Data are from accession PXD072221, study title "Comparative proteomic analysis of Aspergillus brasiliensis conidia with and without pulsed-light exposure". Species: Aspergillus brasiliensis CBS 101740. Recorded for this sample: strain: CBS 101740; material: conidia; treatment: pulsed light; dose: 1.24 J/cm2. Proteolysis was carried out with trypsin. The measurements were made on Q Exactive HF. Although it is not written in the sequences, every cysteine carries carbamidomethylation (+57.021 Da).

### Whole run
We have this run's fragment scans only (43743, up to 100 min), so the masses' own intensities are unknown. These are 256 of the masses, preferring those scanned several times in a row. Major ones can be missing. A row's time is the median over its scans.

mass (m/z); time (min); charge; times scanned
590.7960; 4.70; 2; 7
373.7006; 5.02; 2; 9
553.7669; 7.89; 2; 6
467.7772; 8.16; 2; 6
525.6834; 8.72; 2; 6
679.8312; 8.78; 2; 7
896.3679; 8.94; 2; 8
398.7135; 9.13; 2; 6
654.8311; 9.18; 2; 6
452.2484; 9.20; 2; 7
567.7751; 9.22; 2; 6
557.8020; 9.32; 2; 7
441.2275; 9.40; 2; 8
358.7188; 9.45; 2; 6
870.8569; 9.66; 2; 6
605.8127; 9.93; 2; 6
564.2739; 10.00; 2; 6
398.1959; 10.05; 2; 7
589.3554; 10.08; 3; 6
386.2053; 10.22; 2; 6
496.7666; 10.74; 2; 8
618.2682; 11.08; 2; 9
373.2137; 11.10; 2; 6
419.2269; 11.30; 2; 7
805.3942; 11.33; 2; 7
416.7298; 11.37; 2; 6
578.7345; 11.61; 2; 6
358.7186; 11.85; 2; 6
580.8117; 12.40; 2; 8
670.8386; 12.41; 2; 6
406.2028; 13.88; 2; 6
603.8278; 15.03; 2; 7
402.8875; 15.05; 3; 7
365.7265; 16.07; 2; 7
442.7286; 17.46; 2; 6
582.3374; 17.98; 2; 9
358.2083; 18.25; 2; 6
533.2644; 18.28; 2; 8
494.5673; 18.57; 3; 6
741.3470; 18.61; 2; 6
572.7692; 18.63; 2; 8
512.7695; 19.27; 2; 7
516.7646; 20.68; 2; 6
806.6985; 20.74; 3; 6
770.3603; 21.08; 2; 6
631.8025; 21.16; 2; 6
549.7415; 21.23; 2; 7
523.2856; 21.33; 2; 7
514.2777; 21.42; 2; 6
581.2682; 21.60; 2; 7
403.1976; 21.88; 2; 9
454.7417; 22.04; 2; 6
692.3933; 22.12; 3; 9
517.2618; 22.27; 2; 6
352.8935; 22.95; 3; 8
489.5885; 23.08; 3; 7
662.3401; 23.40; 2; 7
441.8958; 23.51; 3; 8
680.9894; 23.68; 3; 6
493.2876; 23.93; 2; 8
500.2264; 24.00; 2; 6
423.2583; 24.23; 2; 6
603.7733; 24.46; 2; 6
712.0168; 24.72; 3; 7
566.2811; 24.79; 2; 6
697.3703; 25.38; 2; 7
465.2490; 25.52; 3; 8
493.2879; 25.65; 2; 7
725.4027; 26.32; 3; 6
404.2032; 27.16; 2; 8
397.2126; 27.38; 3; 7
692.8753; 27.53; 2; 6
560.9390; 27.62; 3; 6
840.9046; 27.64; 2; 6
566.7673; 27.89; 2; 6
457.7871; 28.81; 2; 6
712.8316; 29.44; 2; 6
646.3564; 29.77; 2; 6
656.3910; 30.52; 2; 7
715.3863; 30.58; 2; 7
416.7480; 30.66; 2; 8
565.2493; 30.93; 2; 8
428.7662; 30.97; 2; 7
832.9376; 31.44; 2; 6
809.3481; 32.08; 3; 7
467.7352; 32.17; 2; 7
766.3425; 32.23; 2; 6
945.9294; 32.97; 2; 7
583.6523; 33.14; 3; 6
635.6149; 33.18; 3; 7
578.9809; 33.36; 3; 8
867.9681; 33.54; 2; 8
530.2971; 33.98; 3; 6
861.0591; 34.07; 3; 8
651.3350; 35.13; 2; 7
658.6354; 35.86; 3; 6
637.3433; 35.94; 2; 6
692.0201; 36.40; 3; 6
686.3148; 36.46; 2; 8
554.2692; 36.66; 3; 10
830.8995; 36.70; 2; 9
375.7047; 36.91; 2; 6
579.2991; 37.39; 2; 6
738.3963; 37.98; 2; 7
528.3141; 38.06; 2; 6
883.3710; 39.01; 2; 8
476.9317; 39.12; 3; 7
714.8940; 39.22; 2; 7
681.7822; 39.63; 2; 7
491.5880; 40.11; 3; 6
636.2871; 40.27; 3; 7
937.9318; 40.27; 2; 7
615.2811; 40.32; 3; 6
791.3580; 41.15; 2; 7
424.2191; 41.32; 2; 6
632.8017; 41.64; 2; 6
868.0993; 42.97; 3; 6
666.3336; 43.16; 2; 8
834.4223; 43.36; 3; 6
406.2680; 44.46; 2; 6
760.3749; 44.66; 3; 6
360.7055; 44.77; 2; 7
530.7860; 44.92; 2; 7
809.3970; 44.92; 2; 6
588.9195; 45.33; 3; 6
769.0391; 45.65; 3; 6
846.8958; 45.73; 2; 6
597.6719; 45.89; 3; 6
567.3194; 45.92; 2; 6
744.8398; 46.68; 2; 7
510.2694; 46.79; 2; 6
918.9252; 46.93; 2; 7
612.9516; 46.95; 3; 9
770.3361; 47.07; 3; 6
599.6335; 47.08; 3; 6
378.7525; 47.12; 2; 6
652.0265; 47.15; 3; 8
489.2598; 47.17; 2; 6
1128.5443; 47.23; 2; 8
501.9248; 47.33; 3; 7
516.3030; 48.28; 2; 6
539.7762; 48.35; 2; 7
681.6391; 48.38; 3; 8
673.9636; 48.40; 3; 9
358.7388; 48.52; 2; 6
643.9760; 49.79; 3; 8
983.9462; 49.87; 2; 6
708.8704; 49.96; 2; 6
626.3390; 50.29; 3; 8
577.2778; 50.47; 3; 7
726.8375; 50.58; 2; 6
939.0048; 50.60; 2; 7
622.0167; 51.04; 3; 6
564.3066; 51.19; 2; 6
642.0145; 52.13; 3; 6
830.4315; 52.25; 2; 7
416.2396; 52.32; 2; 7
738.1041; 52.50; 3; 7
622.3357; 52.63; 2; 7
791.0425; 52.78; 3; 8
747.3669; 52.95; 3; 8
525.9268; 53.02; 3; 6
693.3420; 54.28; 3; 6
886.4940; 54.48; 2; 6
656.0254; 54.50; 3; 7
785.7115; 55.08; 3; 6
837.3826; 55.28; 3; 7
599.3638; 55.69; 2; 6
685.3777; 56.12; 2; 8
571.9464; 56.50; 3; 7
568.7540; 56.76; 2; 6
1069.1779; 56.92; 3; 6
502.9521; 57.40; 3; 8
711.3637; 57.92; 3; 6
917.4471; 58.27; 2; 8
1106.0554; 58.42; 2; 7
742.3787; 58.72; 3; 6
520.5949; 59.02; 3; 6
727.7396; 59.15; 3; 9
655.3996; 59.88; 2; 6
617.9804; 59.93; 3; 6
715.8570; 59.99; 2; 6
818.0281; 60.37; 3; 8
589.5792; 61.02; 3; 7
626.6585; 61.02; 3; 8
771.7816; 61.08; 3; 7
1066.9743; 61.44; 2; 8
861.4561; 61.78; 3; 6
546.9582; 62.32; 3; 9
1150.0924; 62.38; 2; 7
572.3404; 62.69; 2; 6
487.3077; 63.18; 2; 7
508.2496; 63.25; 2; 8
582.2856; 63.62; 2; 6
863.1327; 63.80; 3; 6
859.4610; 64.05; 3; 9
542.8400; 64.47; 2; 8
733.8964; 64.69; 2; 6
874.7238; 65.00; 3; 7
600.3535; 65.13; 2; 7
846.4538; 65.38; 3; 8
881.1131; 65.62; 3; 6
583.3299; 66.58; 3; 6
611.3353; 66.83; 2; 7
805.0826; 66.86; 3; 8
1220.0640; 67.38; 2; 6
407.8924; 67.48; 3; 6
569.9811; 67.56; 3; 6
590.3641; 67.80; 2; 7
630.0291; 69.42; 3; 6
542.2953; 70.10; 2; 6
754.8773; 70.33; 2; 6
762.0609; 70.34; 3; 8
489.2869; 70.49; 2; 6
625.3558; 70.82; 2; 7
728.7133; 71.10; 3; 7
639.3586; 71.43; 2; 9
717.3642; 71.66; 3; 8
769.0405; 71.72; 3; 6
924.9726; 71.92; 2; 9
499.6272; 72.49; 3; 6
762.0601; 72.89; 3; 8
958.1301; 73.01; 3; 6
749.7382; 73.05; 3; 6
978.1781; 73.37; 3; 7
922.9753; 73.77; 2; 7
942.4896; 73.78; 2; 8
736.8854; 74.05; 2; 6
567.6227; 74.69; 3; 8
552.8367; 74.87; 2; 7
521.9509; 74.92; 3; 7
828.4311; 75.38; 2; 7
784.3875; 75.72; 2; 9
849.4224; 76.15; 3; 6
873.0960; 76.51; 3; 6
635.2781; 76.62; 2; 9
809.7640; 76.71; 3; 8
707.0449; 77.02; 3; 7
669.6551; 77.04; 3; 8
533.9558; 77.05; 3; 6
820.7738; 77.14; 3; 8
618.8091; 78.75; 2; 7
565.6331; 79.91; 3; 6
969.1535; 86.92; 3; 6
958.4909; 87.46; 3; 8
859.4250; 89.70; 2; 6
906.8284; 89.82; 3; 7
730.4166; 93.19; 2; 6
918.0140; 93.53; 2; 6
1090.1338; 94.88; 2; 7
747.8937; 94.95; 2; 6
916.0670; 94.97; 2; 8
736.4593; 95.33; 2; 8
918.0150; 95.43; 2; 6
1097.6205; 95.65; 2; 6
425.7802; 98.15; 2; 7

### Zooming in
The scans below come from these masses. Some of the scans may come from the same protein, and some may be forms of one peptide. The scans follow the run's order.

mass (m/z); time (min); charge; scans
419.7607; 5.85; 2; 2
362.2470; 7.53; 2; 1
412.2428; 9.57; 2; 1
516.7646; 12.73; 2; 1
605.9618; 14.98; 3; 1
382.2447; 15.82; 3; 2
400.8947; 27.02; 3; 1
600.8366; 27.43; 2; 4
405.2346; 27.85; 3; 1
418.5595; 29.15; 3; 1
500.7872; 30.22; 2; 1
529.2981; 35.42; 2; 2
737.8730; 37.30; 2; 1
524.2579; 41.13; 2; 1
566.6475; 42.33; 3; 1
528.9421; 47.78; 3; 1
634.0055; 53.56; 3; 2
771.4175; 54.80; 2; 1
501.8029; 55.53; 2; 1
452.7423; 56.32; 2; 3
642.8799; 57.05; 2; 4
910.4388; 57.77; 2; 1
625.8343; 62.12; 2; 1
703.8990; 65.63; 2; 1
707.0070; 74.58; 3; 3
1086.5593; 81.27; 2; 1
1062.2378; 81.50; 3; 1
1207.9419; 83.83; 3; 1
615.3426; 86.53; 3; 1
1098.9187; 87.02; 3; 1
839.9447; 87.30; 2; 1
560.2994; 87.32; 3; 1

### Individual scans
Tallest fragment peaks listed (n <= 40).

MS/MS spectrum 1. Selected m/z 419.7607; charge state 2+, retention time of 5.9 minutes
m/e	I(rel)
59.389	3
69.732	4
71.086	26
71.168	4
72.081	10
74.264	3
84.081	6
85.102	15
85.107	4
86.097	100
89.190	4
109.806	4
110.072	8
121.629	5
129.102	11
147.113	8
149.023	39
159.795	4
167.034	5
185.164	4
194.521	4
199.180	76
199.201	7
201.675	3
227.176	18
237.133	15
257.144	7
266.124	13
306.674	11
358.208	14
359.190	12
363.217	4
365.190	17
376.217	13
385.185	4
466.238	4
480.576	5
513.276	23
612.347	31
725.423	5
Candidate peptides:
1. LIVHQTK, moderate, 80%
Annotation:
72.08  imm V
84.08  imm K-NH3
86.10  imm L/I
110.07  imm H
129.10  y1-H2O
147.11  y1
199.18  a2
227.18  b2
237.13  int VH
257.14  y4(2+)
266.12  int HQ
306.67  y5(2+)
358.21  y3-H2O
359.19  y3-NH3
363.22  y6(2+)
365.19  int VHQ
376.22  y3
466.24  int VHQT
513.28  y4
612.35  y5
725.42  y6

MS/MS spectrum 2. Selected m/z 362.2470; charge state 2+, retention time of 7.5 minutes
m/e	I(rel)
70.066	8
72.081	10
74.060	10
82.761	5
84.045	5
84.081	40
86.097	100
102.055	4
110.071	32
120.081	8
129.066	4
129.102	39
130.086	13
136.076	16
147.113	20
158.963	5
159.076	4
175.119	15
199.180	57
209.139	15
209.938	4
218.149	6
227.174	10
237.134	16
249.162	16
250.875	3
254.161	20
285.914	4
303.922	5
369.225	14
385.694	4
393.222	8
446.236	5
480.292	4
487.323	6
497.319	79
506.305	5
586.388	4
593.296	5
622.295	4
Candidate peptides: not identified

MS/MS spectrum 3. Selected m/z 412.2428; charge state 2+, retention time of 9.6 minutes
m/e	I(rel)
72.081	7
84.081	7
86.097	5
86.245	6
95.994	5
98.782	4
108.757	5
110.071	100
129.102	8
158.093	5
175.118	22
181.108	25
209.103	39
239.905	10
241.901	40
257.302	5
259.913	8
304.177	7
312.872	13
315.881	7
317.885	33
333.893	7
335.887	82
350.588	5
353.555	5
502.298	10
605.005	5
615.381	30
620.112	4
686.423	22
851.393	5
Candidate peptides:
1. HAIEVVR, very strong, 98%
Annotation:
72.08  imm V
86.10  imm L/I
110.07  imm H
158.09  y1-NH3
175.12  y1
181.11  a2
209.10  b2
304.18  b3-H2O
502.30  y4
615.38  y5
686.42  y6

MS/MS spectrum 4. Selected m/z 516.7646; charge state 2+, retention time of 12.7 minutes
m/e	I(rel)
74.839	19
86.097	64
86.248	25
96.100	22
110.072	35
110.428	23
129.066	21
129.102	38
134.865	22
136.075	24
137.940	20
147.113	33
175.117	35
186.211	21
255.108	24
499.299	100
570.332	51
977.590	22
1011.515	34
Candidate peptides:
1. AGGNYAPVQR, strong, 90%
Annotation:
129.07  b2
136.08  imm Y
175.12  y1
499.30  y4
570.33  y5

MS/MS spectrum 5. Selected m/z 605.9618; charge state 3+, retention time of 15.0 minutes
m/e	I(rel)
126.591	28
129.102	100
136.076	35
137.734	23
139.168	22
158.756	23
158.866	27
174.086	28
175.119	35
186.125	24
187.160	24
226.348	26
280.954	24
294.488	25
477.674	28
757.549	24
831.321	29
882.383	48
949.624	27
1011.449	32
Candidate peptides: not identified

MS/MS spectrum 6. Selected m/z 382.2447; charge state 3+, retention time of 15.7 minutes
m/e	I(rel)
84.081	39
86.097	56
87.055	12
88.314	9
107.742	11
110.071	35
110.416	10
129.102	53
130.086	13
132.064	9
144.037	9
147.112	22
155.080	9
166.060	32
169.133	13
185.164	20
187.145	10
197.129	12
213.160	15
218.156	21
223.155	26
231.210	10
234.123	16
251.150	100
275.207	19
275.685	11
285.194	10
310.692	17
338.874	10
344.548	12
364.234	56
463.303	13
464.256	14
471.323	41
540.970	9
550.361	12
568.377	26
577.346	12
Candidate peptides:
1. LHLVNPPVKK, very strong, 99%
Annotation:
84.08  imm K-NH3
86.10  imm L/I
87.06  imm N
110.07  imm H
129.10  y1-H2O
130.09  y1-NH3
147.11  y1
169.13  int PV-CO
185.16  int LV-CO
197.13  int PV
213.16  int LV
223.16  a2
251.15  b2
275.21  y2
344.55  y9(3+)
364.23  b3
463.30  b4
471.32  y4
568.38  y5
577.35  b5

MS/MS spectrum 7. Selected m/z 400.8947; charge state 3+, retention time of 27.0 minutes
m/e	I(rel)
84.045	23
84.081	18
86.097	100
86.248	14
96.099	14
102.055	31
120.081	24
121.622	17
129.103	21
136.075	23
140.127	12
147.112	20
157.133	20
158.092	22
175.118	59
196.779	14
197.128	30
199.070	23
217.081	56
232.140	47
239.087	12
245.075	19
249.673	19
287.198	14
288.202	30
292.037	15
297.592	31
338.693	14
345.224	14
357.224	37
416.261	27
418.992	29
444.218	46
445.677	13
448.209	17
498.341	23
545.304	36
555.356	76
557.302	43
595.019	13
Candidate peptides:
1. GRTELVEAIGR, very strong, 99%
Annotation:
84.05  imm E-H2O
86.10  imm L/I
102.06  imm E
158.09  b3(2+)
175.12  y1
232.14  y2
345.22  y3
416.26  y4
444.22  b4
545.30  y5
557.30  b5

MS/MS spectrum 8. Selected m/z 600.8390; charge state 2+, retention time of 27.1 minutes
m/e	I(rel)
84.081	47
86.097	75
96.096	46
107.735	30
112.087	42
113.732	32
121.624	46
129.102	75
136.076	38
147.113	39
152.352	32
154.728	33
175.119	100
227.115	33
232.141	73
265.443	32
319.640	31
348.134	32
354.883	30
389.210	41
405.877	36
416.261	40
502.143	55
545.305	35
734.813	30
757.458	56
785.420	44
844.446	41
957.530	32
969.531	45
The same neutral mass as scan 7, at another charge and at about the same time. Shared peaks include that scan's y1, y2, y4 and y5.
Candidate peptides:
1. GRTELVEAIGR, very strong, 99%
Annotation:
86.10  imm L/I
112.09  imm R-NH3
175.12  y1
232.14  y2
416.26  y4
545.31  y5
757.46  y7
785.42  b7
969.53  b9

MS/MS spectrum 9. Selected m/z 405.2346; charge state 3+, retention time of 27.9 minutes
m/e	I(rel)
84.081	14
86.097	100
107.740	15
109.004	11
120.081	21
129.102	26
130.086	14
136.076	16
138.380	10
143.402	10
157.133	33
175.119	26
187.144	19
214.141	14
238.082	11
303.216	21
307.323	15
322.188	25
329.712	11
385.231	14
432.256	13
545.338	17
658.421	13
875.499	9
Candidate peptides:
1. NQAIEIIEKR, very strong, 98%
Annotation:
84.08  imm K-NH3
86.10  imm L/I
175.12  y1
303.22  y2
329.71  y5(2+)
385.23  y6-H2O(2+)
432.26  y3
545.34  y4
658.42  y5

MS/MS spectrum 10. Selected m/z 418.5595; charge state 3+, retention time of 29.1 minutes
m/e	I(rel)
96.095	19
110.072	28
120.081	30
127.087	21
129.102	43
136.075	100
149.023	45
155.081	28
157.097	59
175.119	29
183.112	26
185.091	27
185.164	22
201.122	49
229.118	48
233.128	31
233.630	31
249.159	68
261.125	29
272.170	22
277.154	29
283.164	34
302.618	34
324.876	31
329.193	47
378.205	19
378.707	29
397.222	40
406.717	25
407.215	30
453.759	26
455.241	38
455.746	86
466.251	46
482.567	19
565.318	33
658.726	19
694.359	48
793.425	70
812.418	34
Candidate peptides:
1. SPYIVEVHGPR, very strong, 99%
Annotation:
110.07  imm H
127.09  int GP-CO
136.08  imm Y
155.08  int GP
157.10  a2
175.12  y1
185.09  b2
201.12  int VE-CO
229.12  int VE
233.13  int PY-CO
233.63  y4(2+)
249.16  int YI-CO
261.13  int PY
272.17  y2
277.15  int YI
283.16  y5(2+)
329.19  y3
397.22  y7(2+)
453.76  y8(2+)
466.25  y4
565.32  y5
694.36  y6
793.43  y7

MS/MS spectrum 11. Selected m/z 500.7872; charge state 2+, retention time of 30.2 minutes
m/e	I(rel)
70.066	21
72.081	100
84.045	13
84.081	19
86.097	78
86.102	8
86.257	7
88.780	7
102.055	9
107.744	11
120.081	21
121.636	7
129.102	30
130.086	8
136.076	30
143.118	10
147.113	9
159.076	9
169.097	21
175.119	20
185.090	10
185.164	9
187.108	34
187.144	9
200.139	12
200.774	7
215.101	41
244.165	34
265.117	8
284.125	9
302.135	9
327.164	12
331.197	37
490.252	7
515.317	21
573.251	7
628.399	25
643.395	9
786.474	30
Candidate peptides:
1. VDSAIAISPK, very strong, 99%
Annotation:
70.07  imm P
72.08  imm V
84.08  imm K-NH3
86.10  imm L/I
129.10  y1-H2O
130.09  y1-NH3
147.11  y1
159.08  int SA
185.09  int SP
187.11  a2
215.10  b2
244.17  y2
284.13  b3-H2O
302.14  b3
331.20  y3
515.32  y5
628.40  y6
786.47  y8

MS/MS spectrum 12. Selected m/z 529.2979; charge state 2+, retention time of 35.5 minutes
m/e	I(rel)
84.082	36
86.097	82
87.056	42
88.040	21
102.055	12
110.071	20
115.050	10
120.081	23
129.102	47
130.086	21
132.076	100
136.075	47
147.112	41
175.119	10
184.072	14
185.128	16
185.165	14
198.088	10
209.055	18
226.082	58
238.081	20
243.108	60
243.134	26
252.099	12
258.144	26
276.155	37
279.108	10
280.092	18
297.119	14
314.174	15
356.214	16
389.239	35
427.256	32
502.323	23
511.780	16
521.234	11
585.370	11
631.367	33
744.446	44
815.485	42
Relative to scan 9, this peptide measures about 156.10 Da lighter. Shifted by that mass: scan 9's y2 to 147.11 (y1 here), y3 to 276.16 (y2 here), y4 to 389.24 (y3 here), y5 to 502.32 (y4 here).
Candidate peptides:
1. NQAIEIIEK, very strong, 99%
Annotation:
84.08  imm K-NH3
86.10  imm L/I
87.06  a1
102.06  imm E
129.10  y1-H2O
130.09  y1-NH3
147.11  y1
185.13  int AI
226.08  b2-NH3
243.11  b2
243.13  int IE
258.14  y2-H2O
276.16  y2
297.12  b3-NH3
356.21  int IEI
389.24  y3
427.26  int AIEI
502.32  y4
631.37  y5
744.45  y6
815.49  y7

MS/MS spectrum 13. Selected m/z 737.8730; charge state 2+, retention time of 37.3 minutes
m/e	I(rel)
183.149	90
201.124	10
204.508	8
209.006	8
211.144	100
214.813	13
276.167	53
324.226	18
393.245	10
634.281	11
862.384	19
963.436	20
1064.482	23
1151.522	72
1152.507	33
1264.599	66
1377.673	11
Candidate peptides:
1. PLISTTEVNEDTR, very strong, 99%
Annotation:
183.15  a2
201.12  int IS
211.14  b2
276.17  y2
324.23  b3
393.25  b4-H2O
634.28  y5
862.38  y7
963.44  y8
1064.48  y9
1151.52  y10
1264.60  y11
1377.67  y12

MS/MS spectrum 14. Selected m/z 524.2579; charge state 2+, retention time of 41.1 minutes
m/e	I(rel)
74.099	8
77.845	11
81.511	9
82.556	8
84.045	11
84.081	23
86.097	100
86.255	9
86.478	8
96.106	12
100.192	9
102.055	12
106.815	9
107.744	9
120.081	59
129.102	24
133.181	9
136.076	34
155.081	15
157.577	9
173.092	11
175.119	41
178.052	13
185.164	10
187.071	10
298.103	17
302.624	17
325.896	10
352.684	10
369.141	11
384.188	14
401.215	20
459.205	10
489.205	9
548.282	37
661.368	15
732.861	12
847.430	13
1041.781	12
Candidate peptides:
1. EADALFPER, strong, 90%
Annotation:
84.05  imm E-H2O
86.10  imm L/I
102.06  a1
120.08  imm F
173.09  a2
175.12  y1
187.07  int AD
298.10  b3-H2O
369.14  b4-H2O
384.19  y3-NH3
401.22  y3
548.28  y4
661.37  y5
847.43  y7

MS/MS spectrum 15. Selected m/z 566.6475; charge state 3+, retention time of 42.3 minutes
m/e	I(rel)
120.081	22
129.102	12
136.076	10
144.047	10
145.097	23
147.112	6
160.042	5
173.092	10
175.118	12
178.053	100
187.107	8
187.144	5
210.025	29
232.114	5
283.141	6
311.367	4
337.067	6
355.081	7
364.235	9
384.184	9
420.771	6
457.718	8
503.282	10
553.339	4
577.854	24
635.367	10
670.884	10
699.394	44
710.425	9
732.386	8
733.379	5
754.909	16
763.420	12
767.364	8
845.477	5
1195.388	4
Candidate peptides:
1. TAQGADSNILPSVIRR, very strong, 99%
Annotation:
145.10  a2
173.09  b2
175.12  y1
283.14  b3-H2O
364.24  y6(2+)
420.77  y7(2+)
577.85  y10(2+)
635.37  y11(2+)
670.88  y12(2+)
699.39  y13(2+)
710.43  y6-NH3
754.91  y14-NH3(2+)
763.42  y14(2+)

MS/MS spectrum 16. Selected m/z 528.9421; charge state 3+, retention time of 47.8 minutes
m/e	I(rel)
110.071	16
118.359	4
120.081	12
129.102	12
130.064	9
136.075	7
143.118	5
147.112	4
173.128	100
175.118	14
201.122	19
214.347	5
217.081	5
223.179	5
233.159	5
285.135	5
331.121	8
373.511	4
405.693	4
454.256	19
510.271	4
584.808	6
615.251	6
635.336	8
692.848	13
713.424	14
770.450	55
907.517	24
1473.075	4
Candidate peptides:
1. SLDTNFHGPINLTR, very strong, 99%
Annotation:
110.07  imm H
120.08  imm F
173.13  a2
175.12  y1
201.12  b2
217.08  int DT
285.14  int FH
331.12  int DTN
454.26  y8(2+)
584.81  y10(2+)
635.34  y11(2+)
692.85  y12(2+)
713.42  y6
770.45  y7
907.52  y8

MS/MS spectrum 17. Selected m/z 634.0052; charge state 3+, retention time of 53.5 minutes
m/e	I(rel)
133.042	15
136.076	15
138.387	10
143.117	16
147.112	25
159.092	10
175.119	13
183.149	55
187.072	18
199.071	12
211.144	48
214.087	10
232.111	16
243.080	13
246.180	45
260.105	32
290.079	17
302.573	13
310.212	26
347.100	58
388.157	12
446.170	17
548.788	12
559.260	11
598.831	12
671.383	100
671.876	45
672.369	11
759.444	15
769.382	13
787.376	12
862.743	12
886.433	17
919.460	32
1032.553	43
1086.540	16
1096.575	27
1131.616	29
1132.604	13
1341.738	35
Candidate peptides:
1. VCEGIPIVLCGNKVDVK, very strong, 99%
Annotation:
133.04  imm C(cam)
147.11  y1
183.15  int IP-CO
187.07  int EG
211.14  int IP
232.11  a2
246.18  y2
260.11  b2
290.08  int CE
310.21  int PIV
347.10  int CEG
446.17  b4
559.26  b5
671.38  y12(2+)
759.44  y7
769.38  b7
919.46  y8
1032.55  y9
1131.62  y10
1341.74  y12

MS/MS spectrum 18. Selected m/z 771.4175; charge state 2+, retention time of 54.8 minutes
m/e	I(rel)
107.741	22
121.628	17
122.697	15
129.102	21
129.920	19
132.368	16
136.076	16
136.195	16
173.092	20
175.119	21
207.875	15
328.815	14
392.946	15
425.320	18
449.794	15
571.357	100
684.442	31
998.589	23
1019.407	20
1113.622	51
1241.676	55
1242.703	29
Candidate peptides:
1. TAQGADSNILPSVIR, very strong, 99%
Annotation:
173.09  b2
175.12  y1
571.36  y5
684.44  y6
998.59  y9
1113.62  y10
1241.68  y12

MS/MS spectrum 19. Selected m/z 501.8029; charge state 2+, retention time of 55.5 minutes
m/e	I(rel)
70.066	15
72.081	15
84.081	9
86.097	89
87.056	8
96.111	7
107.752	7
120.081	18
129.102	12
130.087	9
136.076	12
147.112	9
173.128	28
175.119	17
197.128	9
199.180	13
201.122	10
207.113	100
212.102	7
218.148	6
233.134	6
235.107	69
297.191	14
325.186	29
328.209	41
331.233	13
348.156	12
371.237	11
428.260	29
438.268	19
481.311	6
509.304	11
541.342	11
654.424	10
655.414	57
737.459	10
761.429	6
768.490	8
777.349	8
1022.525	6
Candidate peptides:
1. SFLPGGIIAK, very strong, 99%
Annotation:
70.07  imm P
84.08  imm K-NH3
86.10  imm L/I
120.08  imm F
129.10  y1-H2O
130.09  y1-NH3
147.11  y1
201.12  y2-NH3
207.11  a2
212.10  int PGG
218.15  y2
235.11  b2
325.19  int LPGG
328.21  y7(2+)
331.23  y3
438.27  int PGGII
509.30  int PGGIIA
655.41  y7
768.49  y8

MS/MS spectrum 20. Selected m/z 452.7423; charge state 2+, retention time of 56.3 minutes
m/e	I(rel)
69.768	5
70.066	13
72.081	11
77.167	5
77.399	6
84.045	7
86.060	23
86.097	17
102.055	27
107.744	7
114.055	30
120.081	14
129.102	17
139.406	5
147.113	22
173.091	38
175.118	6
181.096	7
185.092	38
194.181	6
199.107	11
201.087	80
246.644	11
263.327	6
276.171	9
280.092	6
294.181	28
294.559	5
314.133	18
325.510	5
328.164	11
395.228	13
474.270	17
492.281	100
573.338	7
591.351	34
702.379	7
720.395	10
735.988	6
Candidate peptides:
1. (+42.01)-AAEVPTFK, very strong, 99%
Annotation:
70.07  imm P
72.08  imm V
84.05  imm E-H2O
86.06  a1
102.06  imm E
114.06  b1
120.08  imm F
129.10  y1-H2O
147.11  y1
173.09  int AE-CO
181.10  int PT-H2O
185.09  b2
199.11  int PT
201.09  int AE
246.64  y4(2+)
276.17  y2-H2O
294.18  y2
314.13  b3
395.23  y3
474.27  y4-H2O
492.28  y4
573.34  y5-H2O
591.35  y5
702.38  y6-H2O
720.40  y6

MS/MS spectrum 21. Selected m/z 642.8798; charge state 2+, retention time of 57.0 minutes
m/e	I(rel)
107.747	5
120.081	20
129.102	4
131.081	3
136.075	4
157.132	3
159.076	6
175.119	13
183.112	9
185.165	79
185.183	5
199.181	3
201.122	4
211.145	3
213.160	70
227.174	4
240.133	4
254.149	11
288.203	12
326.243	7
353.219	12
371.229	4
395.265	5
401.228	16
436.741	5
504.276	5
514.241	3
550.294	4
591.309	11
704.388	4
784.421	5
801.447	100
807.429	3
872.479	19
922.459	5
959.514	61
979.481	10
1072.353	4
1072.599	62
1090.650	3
Candidate peptides: unassigned

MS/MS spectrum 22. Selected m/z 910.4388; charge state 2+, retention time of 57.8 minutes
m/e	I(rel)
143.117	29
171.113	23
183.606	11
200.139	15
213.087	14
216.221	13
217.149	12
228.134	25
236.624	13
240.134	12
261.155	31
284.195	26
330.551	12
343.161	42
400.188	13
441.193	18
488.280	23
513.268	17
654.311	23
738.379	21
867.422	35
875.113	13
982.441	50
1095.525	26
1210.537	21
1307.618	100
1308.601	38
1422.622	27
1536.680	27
Candidate peptides:
1. GLINDPDIDESYNINK, very strong, 99%
Annotation:
143.12  a2
171.11  b2
200.14  int IN-CO
213.09  int DP
228.13  int IN
261.16  y2
284.20  b3
343.16  int IND
488.28  y4
513.27  b5
654.31  y11(2+)
738.38  y6
867.42  y7
982.44  y8
1095.53  y9
1210.54  y10
1307.62  y11
1422.62  y12
1536.68  y13

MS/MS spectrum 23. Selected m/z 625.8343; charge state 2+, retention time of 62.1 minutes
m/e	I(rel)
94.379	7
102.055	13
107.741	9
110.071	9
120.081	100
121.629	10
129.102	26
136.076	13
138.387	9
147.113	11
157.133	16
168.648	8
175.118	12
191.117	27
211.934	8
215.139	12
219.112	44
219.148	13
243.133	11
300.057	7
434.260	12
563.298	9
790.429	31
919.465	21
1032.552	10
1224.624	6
Candidate peptides:
1. FALEGAVESLSK, very strong, 99%
Annotation:
102.06  imm E
120.08  imm F
129.10  y1-H2O
147.11  y1
191.12  a2
215.14  int LE-CO
219.11  b2
243.13  int LE
434.26  y4
563.30  y5
790.43  y8
919.47  y9
1032.55  y10

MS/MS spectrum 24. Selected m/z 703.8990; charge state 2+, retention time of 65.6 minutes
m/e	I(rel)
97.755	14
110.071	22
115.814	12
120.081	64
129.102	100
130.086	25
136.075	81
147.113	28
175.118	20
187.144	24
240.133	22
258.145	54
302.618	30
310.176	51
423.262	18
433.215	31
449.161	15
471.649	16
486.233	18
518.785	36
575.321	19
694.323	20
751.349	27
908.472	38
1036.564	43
Candidate peptides:
1. GVTIKDALDAIYK, very strong, 99%
Annotation:
129.10  a2
130.09  y1-NH3
136.08  imm Y
147.11  y1
240.13  b3-H2O
258.15  b3
310.18  y2
423.26  y3
518.79  y9(2+)
908.47  y8
1036.56  y9

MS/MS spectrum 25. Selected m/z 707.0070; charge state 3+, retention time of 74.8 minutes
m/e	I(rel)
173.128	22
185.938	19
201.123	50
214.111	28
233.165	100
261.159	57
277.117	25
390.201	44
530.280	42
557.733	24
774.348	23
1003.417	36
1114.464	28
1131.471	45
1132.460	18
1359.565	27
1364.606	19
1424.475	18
Candidate peptides:
1. IFEVSLADLQNDEDHAFR, strong, 90%
Annotation:
173.13  int SL-CO
201.12  int SL
233.17  a2
261.16  b2
277.12  int FE
390.20  b3
530.28  y4
557.73  y9-NH3(2+)
774.35  y6
1003.42  y8
1131.47  y9

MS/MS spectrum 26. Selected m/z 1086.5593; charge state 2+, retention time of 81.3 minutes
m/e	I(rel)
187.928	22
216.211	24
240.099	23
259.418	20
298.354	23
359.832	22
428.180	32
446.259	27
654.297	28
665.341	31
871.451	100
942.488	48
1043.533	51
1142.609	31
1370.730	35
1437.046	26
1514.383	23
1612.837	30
Candidate peptides:
1. DTGATILELDVTAPQAELDAK with an M+1 precursor, strong, 90%
Annotation:
428.18  b5-H2O
446.26  y4
871.45  y8
942.49  y9
1043.53  y10
1142.61  y11
1370.73  y13
1612.84  y15

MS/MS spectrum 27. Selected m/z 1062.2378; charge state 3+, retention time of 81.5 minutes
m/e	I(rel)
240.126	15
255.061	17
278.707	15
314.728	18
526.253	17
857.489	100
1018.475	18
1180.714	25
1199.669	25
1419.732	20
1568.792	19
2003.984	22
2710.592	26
Candidate peptides:
1. PLISTTEVNEDTRVLGYDPLLPPQFLQK with an M+1 precursor, weak, 60%
Annotation:
857.49  y7
1180.71  y10
2003.98  b18

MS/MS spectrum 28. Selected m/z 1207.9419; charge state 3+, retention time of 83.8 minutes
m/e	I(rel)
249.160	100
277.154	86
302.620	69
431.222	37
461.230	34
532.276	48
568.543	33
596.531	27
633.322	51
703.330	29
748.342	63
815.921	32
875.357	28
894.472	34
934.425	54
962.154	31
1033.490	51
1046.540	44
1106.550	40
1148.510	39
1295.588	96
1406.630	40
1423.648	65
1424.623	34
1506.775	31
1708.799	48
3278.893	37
Candidate peptides:
1. YIATLGVEVHPLGFSTNLGNIQFDVWDTAGQEK with an M+2 precursor, weak, 60%
2. YIATLGVEVHPLGFSTNLGN(+0.98)IQFDVWDTAGQEK with an M+1 precursor, very weak, 20%
Annotation (first sequence):
249.16  a2
277.15  b2
431.22  b4-H2O
461.23  y4
532.28  y5
633.32  y6
703.33  y12-H2O(2+)
748.34  y7
934.43  y8
1033.49  y9
1148.51  y10
1295.59  y11
1406.63  y12-NH3
1423.65  y12

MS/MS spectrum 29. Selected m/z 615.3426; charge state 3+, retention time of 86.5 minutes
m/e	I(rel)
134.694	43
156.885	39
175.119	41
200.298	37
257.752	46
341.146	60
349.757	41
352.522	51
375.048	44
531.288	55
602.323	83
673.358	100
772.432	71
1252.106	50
Candidate peptides:
1. ETQLFPIAGLVAAELNR with an M+2 precursor, strong, 90%
Annotation:
175.12  y1
341.15  b3-H2O
531.29  y4
602.32  y5
673.36  y6
772.43  y7

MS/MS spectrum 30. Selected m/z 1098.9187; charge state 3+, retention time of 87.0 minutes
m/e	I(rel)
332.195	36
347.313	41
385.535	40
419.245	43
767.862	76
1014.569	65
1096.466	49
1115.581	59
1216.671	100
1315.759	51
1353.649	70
Candidate peptides:
1. FLAPNPAQSEDTHSSLVALVTTGGDLLIADLK with an M+1 precursor, weak, 55%
Annotation:
332.20  b3
1014.57  y10
1216.67  y12
1315.76  y13

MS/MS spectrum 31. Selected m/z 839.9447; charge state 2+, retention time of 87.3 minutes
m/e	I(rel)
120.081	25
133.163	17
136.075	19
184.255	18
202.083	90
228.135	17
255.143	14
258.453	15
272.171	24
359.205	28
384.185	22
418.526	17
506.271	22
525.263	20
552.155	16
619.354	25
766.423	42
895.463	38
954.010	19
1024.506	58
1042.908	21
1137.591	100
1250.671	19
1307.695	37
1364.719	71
Candidate peptides:
1. SNLGGLLEEFIFSPR, very strong, 99%
Annotation:
120.08  imm F
202.08  b2
228.14  int NL
255.14  y2-NH3
272.17  y2
359.21  y3
506.27  y4
525.26  b6-NH3
619.35  y5
766.42  y6
895.46  y7
1024.51  y8
1137.59  y9
1250.67  y10
1307.70  y11
1364.72  y12

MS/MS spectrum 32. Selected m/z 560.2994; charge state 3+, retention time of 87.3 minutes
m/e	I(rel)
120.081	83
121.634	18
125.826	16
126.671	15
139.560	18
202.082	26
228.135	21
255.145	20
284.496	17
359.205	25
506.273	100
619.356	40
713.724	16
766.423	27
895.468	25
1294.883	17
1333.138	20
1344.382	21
Same neutral mass as scan 31, at another charge and at about the same time. Shared peaks include that scan's b2, y3, y4, y5, y6 and y7.
Candidate peptides:
1. SNLGGLLEEFIFSPR, strong, 90%
Annotation:
120.08  imm F
202.08  b2
228.14  int NL
255.15  y2-NH3
359.21  y3
506.27  y4
619.36  y5
766.42  y6
895.47  y7

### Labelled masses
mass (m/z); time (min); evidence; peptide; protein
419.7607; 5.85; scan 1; LIVHQTK (uncertain); DUF6699 domain-containing protein (A0A1L9UR25), if the peptide is right
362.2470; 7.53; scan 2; unlabelled; -
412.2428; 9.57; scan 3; HAIEVVR; Phospho-2-dehydro-3-deoxyheptonate aldolase (A0A1L9U532)
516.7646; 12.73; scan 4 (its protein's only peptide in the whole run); AGGNYAPVQR; Branched-chain amino acid aminotransferase (A0A1L9USV1) (rests on one peptide)
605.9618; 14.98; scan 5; unlabelled; -
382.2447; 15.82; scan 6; LHLVNPPVKK; DUF6699 domain-containing protein (A0A1L9UR25)
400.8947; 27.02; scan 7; GRTELVEAIGR; NmrA-like domain-containing protein (A0A1L9U2R2)
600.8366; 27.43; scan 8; GRTELVEAIGR; NmrA-like domain-containing protein (A0A1L9U2R2)
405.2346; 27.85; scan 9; NQAIEIIEKR; Phospho-2-dehydro-3-deoxyheptonate aldolase (A0A1L9U532)
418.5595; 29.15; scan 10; SPYIVEVHGPR; NmrA-like domain-containing protein (A0A1L9U2R2)
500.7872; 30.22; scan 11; VDSAIAISPK; DUF6699 domain-containing protein (A0A1L9UR25)
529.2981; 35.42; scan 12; NQAIEIIEK; Phospho-2-dehydro-3-deoxyheptonate aldolase (A0A1L9U532)
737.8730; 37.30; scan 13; PLISTTEVNEDTR; Phospho-2-dehydro-3-deoxyheptonate aldolase (A0A1L9U532)
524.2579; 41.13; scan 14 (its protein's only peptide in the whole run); EADALFPER; Uncharacterized protein (A0A1L9URW7) (rests on one peptide)
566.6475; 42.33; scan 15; TAQGADSNILPSVIRR; aspartyl aminopeptidase (A0A1L9UVG8)
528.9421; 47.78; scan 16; SLDTNFHGPINLTR; Hydroxybutyrate dehydrogenase (A0A1L9UB43)
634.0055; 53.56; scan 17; VCEGIPIVLCGNKVDVK; GTP-binding nuclear protein (A0A1L9UNS6)
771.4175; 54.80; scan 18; TAQGADSNILPSVIR; aspartyl aminopeptidase (A0A1L9UVG8)
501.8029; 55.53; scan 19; SFLPGGIIAK; NmrA-like domain-containing protein (A0A1L9U2R2)
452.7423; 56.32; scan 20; (+42.01)-AAEVPTFK; GTP-binding nuclear protein (A0A1L9UNS6)
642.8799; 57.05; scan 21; unlabelled; -
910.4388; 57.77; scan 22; GLINDPDIDESYNINK; Phospho-2-dehydro-3-deoxyheptonate aldolase (A0A1L9U532)
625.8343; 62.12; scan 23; FALEGAVESLSK; Hydroxybutyrate dehydrogenase (A0A1L9UB43)
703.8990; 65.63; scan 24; GVTIKDALDAIYK; DUF6699 domain-containing protein (A0A1L9UR25)
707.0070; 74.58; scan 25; IFEVSLADLQNDEDHAFR; RPS1
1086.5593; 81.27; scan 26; DTGATILELDVTAPQAELDAK with an M+1 precursor; Hydroxybutyrate dehydrogenase (A0A1L9UB43)
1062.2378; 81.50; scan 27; PLISTTEVNEDTRVLGYDPLLPPQFLQK with an M+1 precursor (uncertain); Phospho-2-dehydro-3-deoxyheptonate aldolase (A0A1L9U532), if the peptide is right
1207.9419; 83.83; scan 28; YIATLGVEVHPLGFSTNLGNIQFDVWDTAGQEK with an M+2 precursor (uncertain); GTP-binding nuclear protein (A0A1L9UNS6)
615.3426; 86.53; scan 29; ETQLFPIAGLVAAELNR with an M+2 precursor; aspartyl aminopeptidase (A0A1L9UVG8)
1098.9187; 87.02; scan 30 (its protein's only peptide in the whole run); FLAPNPAQSEDTHSSLVALVTTGGDLLIADLK with an M+1 precursor (uncertain); Nucleoporin Nup159/Nup146 N-terminal domain-containing protein (A0A1L9V1Y5), if the peptide is right (rests on one peptide)
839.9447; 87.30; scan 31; SNLGGLLEEFIFSPR; aspartyl aminopeptidase (A0A1L9UVG8)
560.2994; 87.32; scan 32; SNLGGLLEEFIFSPR; aspartyl aminopeptidase (A0A1L9UVG8)

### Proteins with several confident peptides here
- Scans 3, 9, 12, 13 and 22: 5 peptides of Phospho-2-dehydro-3-deoxyheptonate aldolase (ASPBRDRAFT_137439, A0A1L9U532). These scans cover residues 2-14, 36-42, 46-55 and 111-126 of its 371 residues. Scan 27 may belong here too.
- Scans 6, 11 and 24: 3 peptides of DUF6699 domain-containing protein (ASPBRDRAFT_122521, A0A1L9UR25). These scans cover residues 8-17, 81-90 and 108-120 of its 174 residues. Scan 1 may belong here too.
- Scans 7, 8, 10 and 19: 3 peptides of NmrA-like domain-containing protein (ASPBRDRAFT_436159, A0A1L9U2R2). These scans cover residues 205-215, 266-275 and 289-299 of its 304 residues.
- Scans 15, 18, 29, 31 and 32: 4 peptides of aspartyl aminopeptidase (ASPBRDRAFT_116002, A0A1L9UVG8). These scans cover residues 178-194, 258-272 and 317-332 of its 498 residues.
- Scans 16, 23 and 26: 3 peptides of Hydroxybutyrate dehydrogenase (ASPBRDRAFT_183179, A0A1L9UB43). These scans cover residues 48-68, 105-118 and 158-169 of its 299 residues.
- Scans 17, 20 and 28: 3 peptides of GTP-binding nuclear protein (ASPBRDRAFT_40949, A0A1L9UNS6). These scans cover residues 2-9, 36-68 and 108-124 of its 214 residues.